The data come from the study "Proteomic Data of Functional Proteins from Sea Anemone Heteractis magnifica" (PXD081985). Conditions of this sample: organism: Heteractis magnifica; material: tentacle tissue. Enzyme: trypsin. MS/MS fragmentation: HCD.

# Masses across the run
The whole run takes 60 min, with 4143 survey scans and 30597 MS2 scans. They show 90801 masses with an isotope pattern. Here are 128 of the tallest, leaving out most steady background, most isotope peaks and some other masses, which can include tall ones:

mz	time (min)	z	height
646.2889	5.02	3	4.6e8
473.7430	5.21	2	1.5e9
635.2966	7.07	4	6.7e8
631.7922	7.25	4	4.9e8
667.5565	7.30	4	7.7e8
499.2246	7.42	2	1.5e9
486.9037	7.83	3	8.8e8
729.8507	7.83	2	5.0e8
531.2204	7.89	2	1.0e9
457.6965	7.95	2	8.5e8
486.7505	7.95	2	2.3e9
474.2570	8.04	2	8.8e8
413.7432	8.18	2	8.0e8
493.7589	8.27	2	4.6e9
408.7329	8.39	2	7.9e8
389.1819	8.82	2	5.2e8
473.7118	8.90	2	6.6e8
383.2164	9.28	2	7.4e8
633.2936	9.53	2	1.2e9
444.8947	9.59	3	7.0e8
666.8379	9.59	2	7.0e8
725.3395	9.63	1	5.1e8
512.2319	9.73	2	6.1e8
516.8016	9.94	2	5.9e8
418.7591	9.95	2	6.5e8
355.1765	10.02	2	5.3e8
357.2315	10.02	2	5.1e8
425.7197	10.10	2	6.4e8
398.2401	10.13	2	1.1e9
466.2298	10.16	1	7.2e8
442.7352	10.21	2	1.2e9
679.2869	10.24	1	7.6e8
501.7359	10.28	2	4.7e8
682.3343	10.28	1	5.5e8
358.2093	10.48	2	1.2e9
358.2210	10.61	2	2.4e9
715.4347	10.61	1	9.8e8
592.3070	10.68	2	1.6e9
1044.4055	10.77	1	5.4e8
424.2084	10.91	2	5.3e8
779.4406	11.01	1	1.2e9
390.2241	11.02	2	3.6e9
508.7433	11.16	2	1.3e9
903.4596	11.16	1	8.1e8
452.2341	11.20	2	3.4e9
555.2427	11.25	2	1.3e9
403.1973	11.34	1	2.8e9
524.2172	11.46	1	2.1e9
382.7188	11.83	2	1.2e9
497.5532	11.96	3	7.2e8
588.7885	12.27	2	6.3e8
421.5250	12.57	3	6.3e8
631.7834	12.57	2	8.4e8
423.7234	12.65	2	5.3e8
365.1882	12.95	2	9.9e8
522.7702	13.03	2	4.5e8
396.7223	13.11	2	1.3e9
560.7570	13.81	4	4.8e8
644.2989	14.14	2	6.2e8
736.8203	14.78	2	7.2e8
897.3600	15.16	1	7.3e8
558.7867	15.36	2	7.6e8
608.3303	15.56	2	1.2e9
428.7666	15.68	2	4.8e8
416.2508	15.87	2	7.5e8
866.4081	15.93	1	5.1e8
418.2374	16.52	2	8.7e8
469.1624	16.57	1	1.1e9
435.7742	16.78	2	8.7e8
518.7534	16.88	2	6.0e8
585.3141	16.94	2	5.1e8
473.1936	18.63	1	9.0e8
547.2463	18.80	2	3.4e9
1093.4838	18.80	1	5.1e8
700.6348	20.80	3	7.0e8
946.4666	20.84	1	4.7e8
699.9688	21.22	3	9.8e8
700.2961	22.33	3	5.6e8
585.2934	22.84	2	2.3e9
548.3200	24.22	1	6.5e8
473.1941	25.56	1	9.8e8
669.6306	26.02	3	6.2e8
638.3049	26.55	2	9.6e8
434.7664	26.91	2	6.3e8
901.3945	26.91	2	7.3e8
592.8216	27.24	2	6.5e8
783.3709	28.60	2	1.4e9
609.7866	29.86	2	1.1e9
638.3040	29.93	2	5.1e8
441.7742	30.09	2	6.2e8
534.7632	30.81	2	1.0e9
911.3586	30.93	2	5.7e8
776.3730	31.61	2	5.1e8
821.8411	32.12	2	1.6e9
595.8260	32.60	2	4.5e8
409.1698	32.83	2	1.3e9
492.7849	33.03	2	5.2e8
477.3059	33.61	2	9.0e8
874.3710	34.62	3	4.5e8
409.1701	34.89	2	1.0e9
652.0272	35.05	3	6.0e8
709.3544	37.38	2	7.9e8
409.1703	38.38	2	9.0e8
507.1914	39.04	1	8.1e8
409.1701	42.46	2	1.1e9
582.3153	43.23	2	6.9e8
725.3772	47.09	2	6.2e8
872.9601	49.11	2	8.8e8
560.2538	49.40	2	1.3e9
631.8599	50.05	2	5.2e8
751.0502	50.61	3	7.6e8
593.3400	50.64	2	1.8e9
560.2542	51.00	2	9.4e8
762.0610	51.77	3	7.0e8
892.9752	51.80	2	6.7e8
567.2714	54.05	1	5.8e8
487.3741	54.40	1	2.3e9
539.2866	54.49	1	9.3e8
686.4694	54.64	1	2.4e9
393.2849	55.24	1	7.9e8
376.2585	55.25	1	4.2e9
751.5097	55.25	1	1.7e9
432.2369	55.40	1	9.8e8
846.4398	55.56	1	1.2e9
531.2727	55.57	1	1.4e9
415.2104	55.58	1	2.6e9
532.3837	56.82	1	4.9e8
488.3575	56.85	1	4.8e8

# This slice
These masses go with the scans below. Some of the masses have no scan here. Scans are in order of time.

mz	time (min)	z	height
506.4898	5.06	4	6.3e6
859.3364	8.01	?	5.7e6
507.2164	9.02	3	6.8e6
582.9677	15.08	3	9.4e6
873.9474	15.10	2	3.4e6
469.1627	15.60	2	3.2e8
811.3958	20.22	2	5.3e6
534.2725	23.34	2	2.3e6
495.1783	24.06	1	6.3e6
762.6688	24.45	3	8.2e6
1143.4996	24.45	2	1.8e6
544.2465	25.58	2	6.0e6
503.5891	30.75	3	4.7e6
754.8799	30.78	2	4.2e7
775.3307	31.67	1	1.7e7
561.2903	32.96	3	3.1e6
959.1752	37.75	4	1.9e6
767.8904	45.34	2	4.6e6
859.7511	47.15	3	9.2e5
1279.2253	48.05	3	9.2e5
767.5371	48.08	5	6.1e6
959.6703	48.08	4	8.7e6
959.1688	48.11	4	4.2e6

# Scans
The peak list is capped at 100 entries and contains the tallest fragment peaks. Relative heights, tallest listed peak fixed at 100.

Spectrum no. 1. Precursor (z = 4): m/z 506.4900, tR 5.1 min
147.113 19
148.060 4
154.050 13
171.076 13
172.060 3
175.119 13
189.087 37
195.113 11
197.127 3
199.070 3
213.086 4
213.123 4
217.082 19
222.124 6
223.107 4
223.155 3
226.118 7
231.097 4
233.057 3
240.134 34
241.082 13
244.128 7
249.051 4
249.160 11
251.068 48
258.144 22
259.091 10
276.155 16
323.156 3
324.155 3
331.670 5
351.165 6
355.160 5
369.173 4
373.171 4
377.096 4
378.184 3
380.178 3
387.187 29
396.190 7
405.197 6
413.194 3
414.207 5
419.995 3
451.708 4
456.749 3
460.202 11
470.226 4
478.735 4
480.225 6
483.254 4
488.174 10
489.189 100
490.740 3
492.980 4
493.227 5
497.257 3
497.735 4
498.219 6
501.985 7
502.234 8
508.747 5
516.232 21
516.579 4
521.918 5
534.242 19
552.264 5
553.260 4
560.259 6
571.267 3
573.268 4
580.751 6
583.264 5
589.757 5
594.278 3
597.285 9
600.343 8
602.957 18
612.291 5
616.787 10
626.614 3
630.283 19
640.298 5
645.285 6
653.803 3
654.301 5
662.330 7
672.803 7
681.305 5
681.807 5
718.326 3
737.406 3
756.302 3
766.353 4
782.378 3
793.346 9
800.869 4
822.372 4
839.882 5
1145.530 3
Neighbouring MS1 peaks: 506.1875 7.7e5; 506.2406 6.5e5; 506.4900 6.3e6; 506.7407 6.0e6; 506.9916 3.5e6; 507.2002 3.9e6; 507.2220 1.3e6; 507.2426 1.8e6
Peaks accounted for: no assignments
Call: no peptide assigned

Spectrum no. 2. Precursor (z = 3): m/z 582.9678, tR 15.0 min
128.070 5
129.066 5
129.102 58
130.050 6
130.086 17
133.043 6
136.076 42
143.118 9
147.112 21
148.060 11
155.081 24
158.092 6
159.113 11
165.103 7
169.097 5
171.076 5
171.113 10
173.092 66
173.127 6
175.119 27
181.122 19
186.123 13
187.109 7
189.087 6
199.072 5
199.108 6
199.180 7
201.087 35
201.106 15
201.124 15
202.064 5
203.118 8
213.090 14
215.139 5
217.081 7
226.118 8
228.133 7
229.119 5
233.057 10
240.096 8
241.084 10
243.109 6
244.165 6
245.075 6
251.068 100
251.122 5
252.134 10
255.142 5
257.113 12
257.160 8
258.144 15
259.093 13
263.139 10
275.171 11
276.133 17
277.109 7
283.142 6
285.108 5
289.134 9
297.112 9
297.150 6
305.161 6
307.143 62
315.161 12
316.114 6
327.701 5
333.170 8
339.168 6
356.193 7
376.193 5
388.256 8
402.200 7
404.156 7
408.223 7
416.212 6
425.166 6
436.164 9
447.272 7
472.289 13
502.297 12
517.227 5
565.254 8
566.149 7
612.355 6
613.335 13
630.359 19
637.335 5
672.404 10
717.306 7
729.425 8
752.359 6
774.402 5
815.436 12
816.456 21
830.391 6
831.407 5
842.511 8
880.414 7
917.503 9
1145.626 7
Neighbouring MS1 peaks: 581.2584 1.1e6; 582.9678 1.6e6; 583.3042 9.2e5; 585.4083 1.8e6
Peaks accounted for:
* 147.112 = y1
* 275.171 = y2
* 388.256 = y3
* 502.297 = y4
* 630.359 = y5
* 729.425 = y6
* 816.456 = y7
* 917.503 = y8
* 1145.626 = y10
* 201.087 = b2
* 316.114 = b3
* 717.306 = b7
* 830.391 = b8
* 129.102 = y1-H2O
* 130.086 = y1-NH3
* 257.160 = y2-H2O
* 258.144 = y2-NH3
* 613.335 = y5-NH3
* 173.092 = a2
* 356.193 = internal QNL
* 402.200 = internal DTGK
* 416.212 = internal TSVQ
Call: AEDTGKDLTSVQNLQK
Conf.: firm, 99%
Lower-ranked matches: n/a

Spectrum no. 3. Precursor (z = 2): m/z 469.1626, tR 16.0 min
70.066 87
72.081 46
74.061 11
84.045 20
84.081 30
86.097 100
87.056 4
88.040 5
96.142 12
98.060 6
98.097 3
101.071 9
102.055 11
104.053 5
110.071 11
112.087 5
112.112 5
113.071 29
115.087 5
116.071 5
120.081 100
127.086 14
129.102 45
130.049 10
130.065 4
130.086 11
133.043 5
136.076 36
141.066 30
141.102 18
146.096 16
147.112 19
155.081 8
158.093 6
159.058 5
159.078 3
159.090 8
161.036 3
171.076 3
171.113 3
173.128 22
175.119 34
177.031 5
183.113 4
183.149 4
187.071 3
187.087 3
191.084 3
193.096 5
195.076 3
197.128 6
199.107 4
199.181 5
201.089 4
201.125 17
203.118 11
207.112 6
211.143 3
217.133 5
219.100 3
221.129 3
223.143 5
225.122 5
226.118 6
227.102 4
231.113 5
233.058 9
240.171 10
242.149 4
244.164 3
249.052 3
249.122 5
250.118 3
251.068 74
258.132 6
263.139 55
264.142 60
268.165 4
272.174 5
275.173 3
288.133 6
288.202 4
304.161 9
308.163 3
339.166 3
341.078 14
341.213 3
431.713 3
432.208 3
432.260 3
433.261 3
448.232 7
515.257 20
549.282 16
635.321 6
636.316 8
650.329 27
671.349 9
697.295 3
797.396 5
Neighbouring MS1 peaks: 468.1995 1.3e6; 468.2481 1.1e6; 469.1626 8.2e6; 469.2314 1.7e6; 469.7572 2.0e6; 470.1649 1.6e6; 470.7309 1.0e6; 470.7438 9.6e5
Peaks accounted for: no assignments
Call: no peptide assigned

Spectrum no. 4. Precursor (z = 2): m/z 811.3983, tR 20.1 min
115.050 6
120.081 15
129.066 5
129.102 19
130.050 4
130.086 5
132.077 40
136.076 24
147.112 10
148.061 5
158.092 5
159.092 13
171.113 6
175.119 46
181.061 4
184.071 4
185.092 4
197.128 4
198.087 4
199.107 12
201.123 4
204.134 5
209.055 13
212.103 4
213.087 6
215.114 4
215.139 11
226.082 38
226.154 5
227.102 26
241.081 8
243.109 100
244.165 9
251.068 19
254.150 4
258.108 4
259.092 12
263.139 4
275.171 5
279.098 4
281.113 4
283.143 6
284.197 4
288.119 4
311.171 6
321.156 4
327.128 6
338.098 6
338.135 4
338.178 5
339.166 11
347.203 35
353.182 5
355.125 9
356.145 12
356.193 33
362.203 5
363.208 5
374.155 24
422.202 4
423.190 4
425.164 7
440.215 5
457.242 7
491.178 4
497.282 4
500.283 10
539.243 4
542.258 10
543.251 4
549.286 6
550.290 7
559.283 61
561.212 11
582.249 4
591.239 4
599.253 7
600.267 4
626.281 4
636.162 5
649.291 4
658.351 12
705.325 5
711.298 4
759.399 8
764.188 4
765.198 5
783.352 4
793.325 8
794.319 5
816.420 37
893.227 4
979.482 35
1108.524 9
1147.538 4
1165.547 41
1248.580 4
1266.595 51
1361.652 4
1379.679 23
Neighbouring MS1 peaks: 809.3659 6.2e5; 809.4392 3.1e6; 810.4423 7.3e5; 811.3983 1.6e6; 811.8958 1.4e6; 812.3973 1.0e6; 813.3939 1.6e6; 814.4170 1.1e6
Peaks accounted for:
* 175.119 = y1
* 347.203 = y3
* 559.283 = y5
* 658.351 = y6
* 759.399 = y7
* 816.420 = y8
* 979.482 = y9
* 1108.524 = y10
* 1165.547 = y11
* 1266.595 = y12
* 1379.679 = y13
* 243.109 = b2
* 356.193 = b3
* 457.242 = b4
* 158.092 = y1-NH3
* 542.258 = y5-NH3
* 1147.538 = y11-H2O
* 1248.580 = y12-H2O
* 226.082 = b2-NH3
* 338.178 = b3-H2O
* 339.166 = b3-NH3
* 440.215 = b4-NH3
* 626.281 = b6-NH3
* 215.114 = a2
* 185.092 = internal PD-CO
* 197.128 = internal VP
* 201.123 = internal TV
* 213.087 = internal PD
* 215.139 = internal LT
* 288.119 = internal TGE
* 136.076 = Y immonium
Call: NQLTGEYGTVPDTAR
Conf.: firm, 99%
Lower-ranked matches: n/a

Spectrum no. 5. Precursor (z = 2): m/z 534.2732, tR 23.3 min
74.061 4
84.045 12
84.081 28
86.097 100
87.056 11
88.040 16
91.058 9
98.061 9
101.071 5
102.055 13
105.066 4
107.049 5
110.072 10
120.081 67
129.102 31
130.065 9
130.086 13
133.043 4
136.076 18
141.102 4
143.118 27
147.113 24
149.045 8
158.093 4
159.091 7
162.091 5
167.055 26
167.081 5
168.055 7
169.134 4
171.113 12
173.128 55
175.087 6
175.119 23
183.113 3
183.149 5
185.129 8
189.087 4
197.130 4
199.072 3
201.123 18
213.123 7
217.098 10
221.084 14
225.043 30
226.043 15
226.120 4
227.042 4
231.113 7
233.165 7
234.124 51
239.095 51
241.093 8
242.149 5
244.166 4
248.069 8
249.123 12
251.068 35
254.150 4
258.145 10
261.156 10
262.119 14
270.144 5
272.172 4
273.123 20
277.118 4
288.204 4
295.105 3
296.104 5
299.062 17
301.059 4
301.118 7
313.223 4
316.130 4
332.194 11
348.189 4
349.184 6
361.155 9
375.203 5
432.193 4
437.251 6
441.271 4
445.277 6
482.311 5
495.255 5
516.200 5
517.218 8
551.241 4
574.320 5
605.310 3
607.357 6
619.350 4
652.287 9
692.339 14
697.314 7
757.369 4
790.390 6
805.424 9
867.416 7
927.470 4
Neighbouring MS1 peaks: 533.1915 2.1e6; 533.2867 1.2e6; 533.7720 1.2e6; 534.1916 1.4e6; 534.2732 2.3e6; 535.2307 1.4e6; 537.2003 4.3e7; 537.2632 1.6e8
Peaks accounted for:
* 147.113 = y1
* 348.189 = y3
* 495.255 = y4
* 697.314 = y6
* 867.416 = y8
* 201.123 = b2
* 258.145 = b3
* 129.102 = y1-H2O
* 130.086 = y1-NH3
* 183.113 = b2-H2O
* 173.128 = a2
* 84.081 = K-NH3 immonium
* 86.097 = L/I immonium
* 87.056 = N immonium
* 120.081 = F immonium
Call: SIGLSN[+0.9840]FNSK
Conf.: fair, 65%
Lower-ranked matches: n/a

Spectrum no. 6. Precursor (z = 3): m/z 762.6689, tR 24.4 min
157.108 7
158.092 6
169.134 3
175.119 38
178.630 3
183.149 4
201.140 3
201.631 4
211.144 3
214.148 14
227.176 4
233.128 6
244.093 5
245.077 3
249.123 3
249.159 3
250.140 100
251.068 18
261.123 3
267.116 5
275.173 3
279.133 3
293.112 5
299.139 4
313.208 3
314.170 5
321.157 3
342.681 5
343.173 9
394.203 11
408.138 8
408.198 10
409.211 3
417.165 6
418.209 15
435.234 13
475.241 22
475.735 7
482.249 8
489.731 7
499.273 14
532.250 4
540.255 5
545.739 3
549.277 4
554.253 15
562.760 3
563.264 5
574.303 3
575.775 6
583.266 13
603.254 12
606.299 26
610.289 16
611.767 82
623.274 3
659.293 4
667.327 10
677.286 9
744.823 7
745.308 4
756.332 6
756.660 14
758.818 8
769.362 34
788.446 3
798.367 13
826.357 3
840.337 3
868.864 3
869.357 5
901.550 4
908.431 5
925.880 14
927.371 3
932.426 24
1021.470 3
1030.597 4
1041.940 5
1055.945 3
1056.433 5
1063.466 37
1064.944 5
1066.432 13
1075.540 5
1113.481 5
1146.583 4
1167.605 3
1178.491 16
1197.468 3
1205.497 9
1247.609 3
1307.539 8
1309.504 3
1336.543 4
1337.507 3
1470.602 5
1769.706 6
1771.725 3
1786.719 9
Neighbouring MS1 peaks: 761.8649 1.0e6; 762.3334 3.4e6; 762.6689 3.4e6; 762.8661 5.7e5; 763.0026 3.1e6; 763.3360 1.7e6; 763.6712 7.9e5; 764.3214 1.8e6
Peaks accounted for:
* 175.119 = y1
* 435.234 = y3
* 549.277 = y4
* 606.299 = y5
* 769.362 = y6
* 932.426 = y7
* 1063.466 = y8
* 1178.491 = y9
* 1307.539 = y10
* 1470.602 = y11
* 1786.719 = y14
* 1064.944 = y17++
* 313.208 = b2
* 157.108 = b2++
* 499.273 = b4
* 250.140 = b4++
* 314.170 = b5++
* 342.681 = b6++
* 408.198 = b7++
* 489.731 = b8++
* 554.253 = b9++
* 611.767 = b10++
* 677.286 = b11++
* 758.818 = b12++
* 868.864 = b14++
* 925.880 = b15++
* 1055.945 = b17++
* 158.092 = y1-NH3
* 321.157 = y2-NH3
* 418.209 = y3-NH3
* 532.250 = y4-NH3
* 1769.706 = y14-NH3
* 1056.433 = y17-NH3++
* 482.249 = b4-NH3
* 667.327 = b6-NH3
* 798.367 = b7-NH3
* 545.739 = b9-NH3++
* 1205.497 = b10-NH3
* 603.254 = b10-NH3++
* 1336.543 = b11-NH3
* 756.332 = precursor-H2O+++
* 756.660 = precursor-NH3+++
* 233.128 = internal PY-CO
* 244.093 = internal DQ
* 245.077 = internal ED
* 261.123 = internal PY
* 293.112 = internal YE
* 343.173 = internal RAD
* 408.138 = internal YED
* 869.357 = b14++ isotope
Call: RRADQGMYEDMYYGNPYR at M+1
Conf.: firm, 99%
Lower-ranked matches: n/a

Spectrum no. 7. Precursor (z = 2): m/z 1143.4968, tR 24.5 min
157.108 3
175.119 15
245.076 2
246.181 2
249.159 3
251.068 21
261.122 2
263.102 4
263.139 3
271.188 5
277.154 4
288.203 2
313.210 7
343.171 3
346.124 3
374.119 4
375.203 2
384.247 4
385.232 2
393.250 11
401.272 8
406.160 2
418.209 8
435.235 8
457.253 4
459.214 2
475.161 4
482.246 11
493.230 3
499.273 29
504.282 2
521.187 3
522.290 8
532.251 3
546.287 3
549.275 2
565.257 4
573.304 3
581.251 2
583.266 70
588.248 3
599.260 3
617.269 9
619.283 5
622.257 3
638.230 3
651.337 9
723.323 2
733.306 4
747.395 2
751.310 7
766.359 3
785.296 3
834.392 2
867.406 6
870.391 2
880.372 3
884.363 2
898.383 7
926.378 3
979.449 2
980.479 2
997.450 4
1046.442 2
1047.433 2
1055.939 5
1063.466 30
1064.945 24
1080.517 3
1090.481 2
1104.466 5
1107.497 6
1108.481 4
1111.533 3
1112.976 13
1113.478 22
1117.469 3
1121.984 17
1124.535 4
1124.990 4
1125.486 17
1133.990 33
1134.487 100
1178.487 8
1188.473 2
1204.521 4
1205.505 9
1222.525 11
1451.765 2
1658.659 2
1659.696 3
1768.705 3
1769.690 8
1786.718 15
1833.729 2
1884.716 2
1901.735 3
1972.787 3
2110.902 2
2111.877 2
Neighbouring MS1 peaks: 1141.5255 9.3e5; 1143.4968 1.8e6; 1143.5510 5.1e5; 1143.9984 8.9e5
Peaks accounted for:
* 175.119 = y1
* 435.235 = y3
* 549.275 = y4
* 1063.466 = y8
* 1178.487 = y9
* 1658.659 = y13
* 1786.718 = y14
* 1901.735 = y15
* 1972.787 = y16
* 1064.945 = y17++
* 313.210 = b2
* 384.247 = b3
* 499.273 = b4
* 1107.497 = b9
* 1222.525 = b10
* 1055.939 = b17++
* 157.108 = y1-H2O
* 418.209 = y3-NH3
* 532.251 = y4-NH3
* 1046.442 = y8-NH3
* 1768.705 = y14-H2O
* 1769.690 = y14-NH3
* 1884.716 = y15-NH3
* 482.246 = b4-NH3
* 1090.481 = b9-NH3
* 1204.521 = b10-H2O
* 1205.505 = b10-NH3
* 1833.729 = b15-NH3
* 1047.433 = b17-NH3++
* 1133.990 = precursor-H2O++
* 1134.487 = precursor-NH3++
* 245.076 = internal ED
* 261.122 = internal PY
* 343.171 = internal RAD
Call: RRADQGMYEDMYYGNPYR at M+1
Conf.: firm, 99%
Lower-ranked matches: n/a

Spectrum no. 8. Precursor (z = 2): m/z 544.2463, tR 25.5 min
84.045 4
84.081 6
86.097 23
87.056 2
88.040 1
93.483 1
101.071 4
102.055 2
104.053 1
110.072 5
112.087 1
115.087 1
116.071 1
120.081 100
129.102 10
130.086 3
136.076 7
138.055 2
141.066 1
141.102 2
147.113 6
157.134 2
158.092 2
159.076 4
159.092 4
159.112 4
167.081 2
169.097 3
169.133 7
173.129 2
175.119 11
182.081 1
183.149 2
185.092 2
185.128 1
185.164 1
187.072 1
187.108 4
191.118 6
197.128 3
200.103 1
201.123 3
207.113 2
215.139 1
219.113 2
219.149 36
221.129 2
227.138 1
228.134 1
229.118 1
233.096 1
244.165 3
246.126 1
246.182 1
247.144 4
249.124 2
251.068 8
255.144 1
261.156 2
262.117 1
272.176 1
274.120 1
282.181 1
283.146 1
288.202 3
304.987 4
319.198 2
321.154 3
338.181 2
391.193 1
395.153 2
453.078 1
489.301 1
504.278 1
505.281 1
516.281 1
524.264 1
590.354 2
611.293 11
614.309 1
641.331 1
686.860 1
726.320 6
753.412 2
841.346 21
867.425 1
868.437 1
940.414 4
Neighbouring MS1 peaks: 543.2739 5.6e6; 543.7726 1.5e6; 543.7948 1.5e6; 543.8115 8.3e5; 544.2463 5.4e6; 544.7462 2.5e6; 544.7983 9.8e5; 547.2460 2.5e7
Peaks accounted for:
* 175.119 = y1
* 338.181 = y2
* 524.264 = y3
* 611.293 = y4
* 726.320 = y5
* 841.346 = y6
* 940.414 = y7
* 247.144 = b2
* 158.092 = y1-NH3
* 321.154 = y2-NH3
* 219.149 = a2
* 246.126 = internal SW-CO
* 274.120 = internal SW
* 88.040 = D immonium
* 112.087 = R-NH3 immonium
* 120.081 = F immonium
* 136.076 = Y immonium
* 159.092 = W immonium
Call: FVDDSWYR
Conf.: firm, 99%
Lower-ranked matches: n/a

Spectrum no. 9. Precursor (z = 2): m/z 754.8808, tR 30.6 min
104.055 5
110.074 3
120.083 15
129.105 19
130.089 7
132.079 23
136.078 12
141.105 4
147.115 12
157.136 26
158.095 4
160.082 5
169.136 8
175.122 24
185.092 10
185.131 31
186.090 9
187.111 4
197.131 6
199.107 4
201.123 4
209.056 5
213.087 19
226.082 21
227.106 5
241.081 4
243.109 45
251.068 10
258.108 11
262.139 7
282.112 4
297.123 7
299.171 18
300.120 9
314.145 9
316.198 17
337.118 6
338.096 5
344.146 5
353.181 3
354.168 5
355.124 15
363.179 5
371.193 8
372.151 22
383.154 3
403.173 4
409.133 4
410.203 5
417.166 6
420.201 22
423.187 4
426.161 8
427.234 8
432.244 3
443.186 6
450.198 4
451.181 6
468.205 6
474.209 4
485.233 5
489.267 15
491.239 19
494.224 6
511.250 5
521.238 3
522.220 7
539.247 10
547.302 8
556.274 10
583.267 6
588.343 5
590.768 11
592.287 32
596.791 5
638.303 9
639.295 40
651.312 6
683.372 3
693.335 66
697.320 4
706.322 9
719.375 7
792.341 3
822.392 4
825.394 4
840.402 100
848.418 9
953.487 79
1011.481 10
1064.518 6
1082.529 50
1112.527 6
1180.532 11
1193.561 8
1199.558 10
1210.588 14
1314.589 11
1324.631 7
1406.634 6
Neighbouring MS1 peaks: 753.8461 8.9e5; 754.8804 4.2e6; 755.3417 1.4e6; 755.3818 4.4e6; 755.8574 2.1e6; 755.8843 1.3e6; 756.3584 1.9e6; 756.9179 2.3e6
Peaks accounted for:
* 175.122 = y1
* 363.179 = y3
* 420.201 = y4
* 491.239 = y5
* 592.287 = y6
* 693.335 = y7
* 840.402 = y8
* 953.487 = y9
* 1082.529 = y10
* 1210.588 = y11
* 1324.631 = y12
* 185.131 = b2
* 299.171 = b3
* 427.234 = b4
* 556.274 = b5
* 158.095 = y1-NH3
* 403.173 = y4-NH3
* 474.209 = y5-NH3
* 822.392 = y8-H2O
* 1064.518 = y10-H2O
* 1193.561 = y11-NH3
* 596.791 = y11-H2O++
* 410.203 = b4-NH3
* 539.247 = b5-NH3
* 157.136 = a2
* 243.109 = internal NQ
* 258.108 = internal QE
* 314.145 = internal ANQ
* 353.181 = internal QEL-H2O
* 371.193 = internal QEL
* 372.151 = internal NQE
* 443.186 = internal ANQE
* 485.233 = internal NQEL
* 120.083 = F immonium
Call: LANQELFTTAGGMR
Conf.: firm, 99%
Lower-ranked matches: n/a

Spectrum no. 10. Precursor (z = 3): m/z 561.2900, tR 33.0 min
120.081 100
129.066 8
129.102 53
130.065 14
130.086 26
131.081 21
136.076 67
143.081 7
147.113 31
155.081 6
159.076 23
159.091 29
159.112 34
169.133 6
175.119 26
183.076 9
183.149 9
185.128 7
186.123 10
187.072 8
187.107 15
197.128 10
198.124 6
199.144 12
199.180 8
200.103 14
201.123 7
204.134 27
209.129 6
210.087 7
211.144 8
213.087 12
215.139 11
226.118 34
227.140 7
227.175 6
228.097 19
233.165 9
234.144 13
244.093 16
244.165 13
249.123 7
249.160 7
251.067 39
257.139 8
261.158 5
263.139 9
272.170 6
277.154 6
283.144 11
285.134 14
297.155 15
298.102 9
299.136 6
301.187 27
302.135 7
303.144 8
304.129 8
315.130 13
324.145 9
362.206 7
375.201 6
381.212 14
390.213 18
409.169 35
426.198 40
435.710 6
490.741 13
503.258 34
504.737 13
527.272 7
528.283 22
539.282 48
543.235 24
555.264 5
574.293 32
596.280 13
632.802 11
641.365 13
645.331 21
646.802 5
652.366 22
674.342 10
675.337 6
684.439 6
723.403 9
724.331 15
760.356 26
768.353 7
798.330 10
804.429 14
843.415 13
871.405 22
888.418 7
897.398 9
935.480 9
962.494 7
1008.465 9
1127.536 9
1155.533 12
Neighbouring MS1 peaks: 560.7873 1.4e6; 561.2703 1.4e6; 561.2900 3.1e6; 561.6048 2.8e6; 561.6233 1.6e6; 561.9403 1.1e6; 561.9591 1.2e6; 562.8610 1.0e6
Peaks accounted for: no assignments
Call: no peptide assigned

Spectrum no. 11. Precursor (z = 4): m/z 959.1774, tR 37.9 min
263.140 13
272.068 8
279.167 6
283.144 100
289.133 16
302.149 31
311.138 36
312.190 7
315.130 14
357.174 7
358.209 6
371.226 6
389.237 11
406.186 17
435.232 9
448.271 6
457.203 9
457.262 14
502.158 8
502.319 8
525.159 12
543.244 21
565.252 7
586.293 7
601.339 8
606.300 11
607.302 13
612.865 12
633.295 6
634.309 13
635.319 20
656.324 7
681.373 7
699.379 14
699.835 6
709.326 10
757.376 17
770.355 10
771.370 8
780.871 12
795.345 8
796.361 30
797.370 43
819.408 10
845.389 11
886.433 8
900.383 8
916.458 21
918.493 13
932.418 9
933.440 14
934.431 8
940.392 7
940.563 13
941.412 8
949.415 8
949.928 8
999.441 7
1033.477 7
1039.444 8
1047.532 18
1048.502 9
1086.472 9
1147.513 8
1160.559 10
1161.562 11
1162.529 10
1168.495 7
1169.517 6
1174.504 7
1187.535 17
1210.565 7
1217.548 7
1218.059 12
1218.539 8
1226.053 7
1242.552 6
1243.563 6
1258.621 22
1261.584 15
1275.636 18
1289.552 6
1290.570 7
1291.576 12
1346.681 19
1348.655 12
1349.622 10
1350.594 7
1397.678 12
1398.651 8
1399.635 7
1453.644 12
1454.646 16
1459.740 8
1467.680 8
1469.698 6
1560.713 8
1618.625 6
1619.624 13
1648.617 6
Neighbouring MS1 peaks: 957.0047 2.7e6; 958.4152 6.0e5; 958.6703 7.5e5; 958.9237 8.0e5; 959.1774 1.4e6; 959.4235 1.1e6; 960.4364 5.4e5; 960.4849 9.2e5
Peaks accounted for:
* 406.186 = y3
* 543.244 = y4
* 656.324 = y5
* 757.376 = y6
* 886.433 = y7
* 1033.477 = y8
* 1147.513 = y9
* 1261.584 = y10
* 795.345 = b13++
* 1243.563 = y10-H2O
* 1086.472 = b9-NH3
Call: RFYFDSETGKC[+57.0215]TPFIYGGC[+57.0215]GGNGNNFETLHAC[+57.0215]R at M+1
Conf.: good, 85%
Lower-ranked matches: n/a

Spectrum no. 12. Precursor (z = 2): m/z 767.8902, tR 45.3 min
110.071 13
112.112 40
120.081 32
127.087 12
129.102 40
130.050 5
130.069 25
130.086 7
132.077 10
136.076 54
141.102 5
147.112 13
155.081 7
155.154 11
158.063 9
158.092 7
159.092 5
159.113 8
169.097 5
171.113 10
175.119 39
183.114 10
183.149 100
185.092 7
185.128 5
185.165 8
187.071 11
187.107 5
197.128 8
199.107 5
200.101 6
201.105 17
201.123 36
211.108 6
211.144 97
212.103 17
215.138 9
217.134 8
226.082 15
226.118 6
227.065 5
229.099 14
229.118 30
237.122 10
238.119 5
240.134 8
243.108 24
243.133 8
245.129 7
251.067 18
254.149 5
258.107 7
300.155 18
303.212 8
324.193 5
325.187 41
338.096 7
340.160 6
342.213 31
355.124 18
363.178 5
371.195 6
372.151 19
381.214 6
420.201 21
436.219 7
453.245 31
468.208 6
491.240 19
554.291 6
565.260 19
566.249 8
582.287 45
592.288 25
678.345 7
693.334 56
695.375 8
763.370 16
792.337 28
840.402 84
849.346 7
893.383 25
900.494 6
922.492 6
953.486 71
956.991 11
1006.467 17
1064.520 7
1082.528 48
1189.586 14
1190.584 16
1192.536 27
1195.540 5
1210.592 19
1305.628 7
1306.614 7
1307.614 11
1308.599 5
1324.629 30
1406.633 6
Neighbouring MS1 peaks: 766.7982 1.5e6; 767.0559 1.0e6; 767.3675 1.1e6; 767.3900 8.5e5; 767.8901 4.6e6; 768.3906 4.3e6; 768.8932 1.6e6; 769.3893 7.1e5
Relative to scan 9, this peptide measures about 26.02 Da heavier. Shared peaks include that scan's y5, y6, y7, y8, y9, y10, y11 and y12. Shifted by that mass: scan 9's b2 to 211.144, b3 to 325.187, b4 to 453.245, b5 to 582.287.
Peaks accounted for:
* 175.119 = y1
* 363.178 = y3
* 420.201 = y4
* 491.240 = y5
* 592.288 = y6
* 693.334 = y7
* 840.402 = y8
* 953.486 = y9
* 1082.528 = y10
* 1210.592 = y11
* 1324.629 = y12
* 211.144 = b2
* 325.187 = b3
* 453.245 = b4
* 582.287 = b5
* 695.375 = b6
* 158.092 = y1-NH3
* 1064.520 = y10-H2O
* 1306.614 = y12-H2O
* 1307.614 = y12-NH3
* 436.219 = b4-NH3
* 565.260 = b5-NH3
* 678.345 = b6-NH3
* 112.112 = a1
* 183.149 = a2
* 554.291 = a5
* 215.138 = internal EL-CO
* 243.108 = internal NQ
* 243.133 = internal EL
* 258.107 = internal QE
* 371.195 = internal QEL
* 372.151 = internal NQE
* 120.081 = F immonium
Call: [+26.0157]-LANQELFTTAGGMR
Conf.: fair, 75%
Lower-ranked matches: n/a

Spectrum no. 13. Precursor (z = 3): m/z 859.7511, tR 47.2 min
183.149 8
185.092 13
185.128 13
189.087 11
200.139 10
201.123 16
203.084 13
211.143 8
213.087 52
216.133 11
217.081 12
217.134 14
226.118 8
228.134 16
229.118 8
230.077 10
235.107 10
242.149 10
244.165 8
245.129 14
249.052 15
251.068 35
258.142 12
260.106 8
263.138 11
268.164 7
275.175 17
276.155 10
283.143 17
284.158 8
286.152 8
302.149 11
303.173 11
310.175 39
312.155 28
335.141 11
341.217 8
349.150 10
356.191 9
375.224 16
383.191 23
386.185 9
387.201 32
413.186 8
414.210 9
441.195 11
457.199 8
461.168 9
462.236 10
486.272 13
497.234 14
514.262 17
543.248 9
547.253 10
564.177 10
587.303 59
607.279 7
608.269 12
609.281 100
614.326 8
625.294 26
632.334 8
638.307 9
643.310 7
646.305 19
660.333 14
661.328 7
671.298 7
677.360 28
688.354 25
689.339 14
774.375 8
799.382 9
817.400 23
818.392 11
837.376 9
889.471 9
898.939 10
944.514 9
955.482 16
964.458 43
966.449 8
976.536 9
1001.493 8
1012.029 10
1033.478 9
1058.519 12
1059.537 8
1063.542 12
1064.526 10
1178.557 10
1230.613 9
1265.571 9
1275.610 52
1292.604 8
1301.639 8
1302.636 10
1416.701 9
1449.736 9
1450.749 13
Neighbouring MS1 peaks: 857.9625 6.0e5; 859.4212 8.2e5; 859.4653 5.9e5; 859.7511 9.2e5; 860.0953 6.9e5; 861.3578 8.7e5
Peaks accounted for:
* 276.155 = y2
* 375.224 = y3
* 587.303 = y5
* 688.354 = y6
* 817.400 = y7
* 964.458 = y8
* 1063.542 = y9
* 1178.557 = y10
* 1275.610 = y11
* 638.307 = y11++
* 1064.526 = y19++
* 216.133 = b2
* 677.360 = b6
* 944.514 = b9
* 1059.537 = b10
* 1302.636 = b12
* 258.142 = y2-H2O
* 799.382 = y7-H2O
* 547.253 = b5-NH3
* 660.333 = b6-NH3
* 643.310 = b12-NH3++
* 268.164 = internal LPG
* 312.155 = internal PDV
* 349.150 = internal YAN
* 383.191 = internal PGID
* 441.195 = internal PDVE
* 462.236 = internal YANL
Call: SKYANLPGIDN[+0.9840]QPDVFETPDVEK
Conf.: fair, 65%
Lower-ranked matches: SKYANLPGIDNQ[+0.9840]PDVFETPDVEK [speculative, 20%]

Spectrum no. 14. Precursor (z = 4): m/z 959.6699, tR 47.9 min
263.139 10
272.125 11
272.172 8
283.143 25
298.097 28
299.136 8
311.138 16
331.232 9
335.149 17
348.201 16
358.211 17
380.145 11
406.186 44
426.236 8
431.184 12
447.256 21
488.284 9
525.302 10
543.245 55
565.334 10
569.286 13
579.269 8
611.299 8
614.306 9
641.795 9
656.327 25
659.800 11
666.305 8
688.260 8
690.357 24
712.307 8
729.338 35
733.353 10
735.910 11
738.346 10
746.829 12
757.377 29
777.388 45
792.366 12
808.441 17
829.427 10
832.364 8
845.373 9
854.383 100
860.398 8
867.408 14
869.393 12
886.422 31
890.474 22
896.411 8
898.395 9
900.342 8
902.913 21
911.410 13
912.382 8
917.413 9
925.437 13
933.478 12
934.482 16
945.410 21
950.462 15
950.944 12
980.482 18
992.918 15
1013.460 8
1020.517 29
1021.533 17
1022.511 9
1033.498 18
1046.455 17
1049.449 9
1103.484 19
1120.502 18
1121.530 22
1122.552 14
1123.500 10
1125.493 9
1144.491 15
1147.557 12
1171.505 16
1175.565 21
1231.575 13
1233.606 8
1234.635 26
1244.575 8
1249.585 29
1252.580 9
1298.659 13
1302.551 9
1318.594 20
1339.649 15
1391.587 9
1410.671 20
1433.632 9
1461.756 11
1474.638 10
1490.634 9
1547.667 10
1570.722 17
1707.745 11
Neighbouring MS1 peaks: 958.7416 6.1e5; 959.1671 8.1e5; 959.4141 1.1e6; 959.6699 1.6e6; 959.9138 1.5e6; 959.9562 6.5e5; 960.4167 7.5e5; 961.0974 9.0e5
Peaks accounted for:
* 335.149 = y2
* 406.186 = y3
* 543.245 = y4
* 272.125 = y4++
* 656.327 = y5
* 757.377 = y6
* 886.422 = y7
* 1033.498 = y8
* 1318.594 = y11
* 659.800 = y11++
* 1433.632 = y12
* 1490.634 = y13
* 1547.667 = y14
* 992.918 = y18++
* 1049.449 = y19++
* 1171.505 = y21++
* 614.306 = b4
* 729.338 = b5
* 945.410 = b7
* 1046.455 = b8
* 1103.484 = b9
* 1231.575 = b10
* 1391.587 = b11
* 746.829 = b12++
* 925.437 = b15++
* 1474.638 = b26++
* 869.393 = y7-NH3
* 712.307 = b5-NH3
* 917.413 = a7
* 358.211 = internal PFI
Call: RFYFDSETGKC[+57.0215]TPFIYGGC[+57.0215]GGN[+0.9840]GNNFETLHAC[+57.0215]R at M+2
Conf.: good, 90%
Lower-ranked matches: n/a

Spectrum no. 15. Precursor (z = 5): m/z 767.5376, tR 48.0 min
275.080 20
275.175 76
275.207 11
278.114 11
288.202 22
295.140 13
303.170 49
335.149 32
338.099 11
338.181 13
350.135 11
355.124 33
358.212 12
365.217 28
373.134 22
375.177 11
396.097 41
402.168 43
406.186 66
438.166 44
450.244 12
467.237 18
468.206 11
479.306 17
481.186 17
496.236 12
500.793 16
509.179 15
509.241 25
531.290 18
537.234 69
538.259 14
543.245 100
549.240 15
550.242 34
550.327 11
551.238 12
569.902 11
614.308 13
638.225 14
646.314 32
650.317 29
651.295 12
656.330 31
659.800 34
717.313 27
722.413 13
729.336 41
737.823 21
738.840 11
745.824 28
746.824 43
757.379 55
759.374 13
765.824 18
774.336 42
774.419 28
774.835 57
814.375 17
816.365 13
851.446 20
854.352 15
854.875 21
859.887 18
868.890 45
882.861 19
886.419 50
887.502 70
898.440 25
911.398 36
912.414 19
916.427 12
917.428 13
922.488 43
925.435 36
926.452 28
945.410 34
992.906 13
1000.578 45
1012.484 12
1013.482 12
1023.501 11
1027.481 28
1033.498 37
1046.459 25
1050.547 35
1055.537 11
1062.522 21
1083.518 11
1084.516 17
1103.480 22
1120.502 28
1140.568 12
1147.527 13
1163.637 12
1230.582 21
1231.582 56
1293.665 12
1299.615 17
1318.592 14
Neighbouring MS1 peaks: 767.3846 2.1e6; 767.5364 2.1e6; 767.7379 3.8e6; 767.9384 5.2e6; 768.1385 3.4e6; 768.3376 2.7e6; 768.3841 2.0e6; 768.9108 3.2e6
Peaks accounted for:
* 335.149 = y2
* 406.186 = y3
* 543.245 = y4
* 656.330 = y5
* 757.379 = y6
* 886.419 = y7
* 1033.498 = y8
* 1147.527 = y9
* 1318.592 = y11
* 659.800 = y11++
* 717.313 = y12++
* 745.824 = y13++
* 774.336 = y14++
* 854.352 = y15++
* 569.902 = y15+++
* 882.861 = y16++
* 992.906 = y18++
* 467.237 = b3
* 614.308 = b4
* 729.336 = b5
* 816.365 = b6
* 945.410 = b7
* 1046.459 = b8
* 1103.480 = b9
* 1231.582 = b10
* 746.824 = b12++
* 868.890 = b14++
* 925.435 = b15++
* 651.295 = y11-NH3++
* 765.824 = y14-NH3++
* 737.823 = b12-H2O++
* 859.887 = b14-H2O++
* 916.427 = b15-H2O++
* 275.080 = internal GGC[+57.0215]
* 278.114 = internal YGG
* 350.135 = internal FDS
* 358.212 = internal PFI
* 774.835 = y14++ isotope
Call: RFYFDSETGKC[+57.0215]TPFIYGGC[+57.0215]GGN[+0.9840]GNNFETLHAC[+57.0215]R
Conf.: firm, 98%
Lower-ranked matches: n/a

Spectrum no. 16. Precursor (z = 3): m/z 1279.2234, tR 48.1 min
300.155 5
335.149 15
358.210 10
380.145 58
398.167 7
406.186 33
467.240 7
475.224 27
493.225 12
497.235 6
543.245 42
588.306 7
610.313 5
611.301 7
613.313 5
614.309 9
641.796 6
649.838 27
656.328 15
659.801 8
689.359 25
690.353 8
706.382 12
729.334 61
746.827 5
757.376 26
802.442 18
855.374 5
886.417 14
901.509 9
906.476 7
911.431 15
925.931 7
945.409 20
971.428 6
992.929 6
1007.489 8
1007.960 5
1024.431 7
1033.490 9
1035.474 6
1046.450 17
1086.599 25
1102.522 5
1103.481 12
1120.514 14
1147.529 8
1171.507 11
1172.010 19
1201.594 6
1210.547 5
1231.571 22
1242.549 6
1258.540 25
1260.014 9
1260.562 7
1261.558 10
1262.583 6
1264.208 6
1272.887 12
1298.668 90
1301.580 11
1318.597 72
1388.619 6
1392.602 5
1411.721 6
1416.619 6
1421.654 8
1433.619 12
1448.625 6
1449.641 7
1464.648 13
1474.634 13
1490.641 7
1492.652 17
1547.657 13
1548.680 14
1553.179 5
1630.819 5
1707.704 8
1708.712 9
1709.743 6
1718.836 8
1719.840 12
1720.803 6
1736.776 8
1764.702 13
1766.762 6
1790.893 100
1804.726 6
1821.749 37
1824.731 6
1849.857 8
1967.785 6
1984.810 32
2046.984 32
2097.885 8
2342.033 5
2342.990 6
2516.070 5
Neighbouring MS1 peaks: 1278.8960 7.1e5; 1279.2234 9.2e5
Peaks accounted for:
* 335.149 = y2
* 406.186 = y3
* 543.245 = y4
* 656.328 = y5
* 757.376 = y6
* 886.417 = y7
* 1033.490 = y8
* 1147.529 = y9
* 1261.558 = y10
* 1318.597 = y11
* 659.801 = y11++
* 1433.619 = y12
* 1490.641 = y13
* 1547.657 = y14
* 1707.704 = y15
* 1764.702 = y16
* 1821.749 = y17
* 1984.810 = y18
* 2097.885 = y19
* 1171.507 = y21++
* 1553.179 = y28++
* 467.240 = b3
* 614.309 = b4
* 729.334 = b5
* 945.409 = b7
* 1046.450 = b8
* 1103.481 = b9
* 1231.571 = b10
* 1492.652 = b12
* 746.827 = b12++
* 1736.776 = b14
* 1849.857 = b15
* 1035.474 = b17++
* 2516.070 = b22
* 1258.540 = b22++
* 1474.634 = b26++
* 1301.580 = y11-NH3
* 1804.726 = y17-NH3
* 1967.785 = y18-NH3
* 1464.648 = a12
* 1272.887 = precursor-NH3+++
* 358.210 = internal PFI
* 1172.010 = y21++ isotope
* 1708.712 = y15 isotope
Call: RFYFDSETGKC[+57.0215]TPFIYGGC[+57.0215]GGN[+0.9840]GNNFETLHAC[+57.0215]R at M+2
Conf.: good, 90%
Lower-ranked matches: n/a

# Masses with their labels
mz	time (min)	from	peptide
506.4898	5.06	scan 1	not assigned
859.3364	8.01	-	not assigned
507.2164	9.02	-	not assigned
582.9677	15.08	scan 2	AEDTGKDLTSVQNLQK
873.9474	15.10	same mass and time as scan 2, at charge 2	AEDTGKDLTSVQNLQK
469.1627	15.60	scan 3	not assigned
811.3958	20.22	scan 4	NQLTGEYGTVPDTAR
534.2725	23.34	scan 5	SIGLSN[+0.9840]FNSK (uncertain)
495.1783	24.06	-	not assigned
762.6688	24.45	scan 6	RRADQGMYEDMYYGNPYR at M+1
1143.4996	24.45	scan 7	RRADQGMYEDMYYGNPYR at M+1
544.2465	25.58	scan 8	FVDDSWYR
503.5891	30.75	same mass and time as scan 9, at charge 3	LANQELFTTAGGMR
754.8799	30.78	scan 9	LANQELFTTAGGMR
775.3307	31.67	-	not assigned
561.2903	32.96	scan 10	not assigned
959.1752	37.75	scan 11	RFYFDSETGKC[+57.0215]TPFIYGGC[+57.0215]GGNGNNFETLHAC[+57.0215]R at M+1
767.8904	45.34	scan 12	[+26.0157]-LANQELFTTAGGMR (uncertain)
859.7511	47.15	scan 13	SKYANLPGIDN[+0.9840]QPDVFETPDVEK (uncertain)
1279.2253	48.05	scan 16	RFYFDSETGKC[+57.0215]TPFIYGGC[+57.0215]GGN[+0.9840]GNNFETLHAC[+57.0215]R at M+2
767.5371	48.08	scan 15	RFYFDSETGKC[+57.0215]TPFIYGGC[+57.0215]GGN[+0.9840]GNNFETLHAC[+57.0215]R
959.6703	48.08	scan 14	RFYFDSETGKC[+57.0215]TPFIYGGC[+57.0215]GGN[+0.9840]GNNFETLHAC[+57.0215]R at M+2
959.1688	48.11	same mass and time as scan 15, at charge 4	RFYFDSETGKC[+57.0215]TPFIYGGC[+57.0215]GGN[+0.9840]GNNFETLHAC[+57.0215]R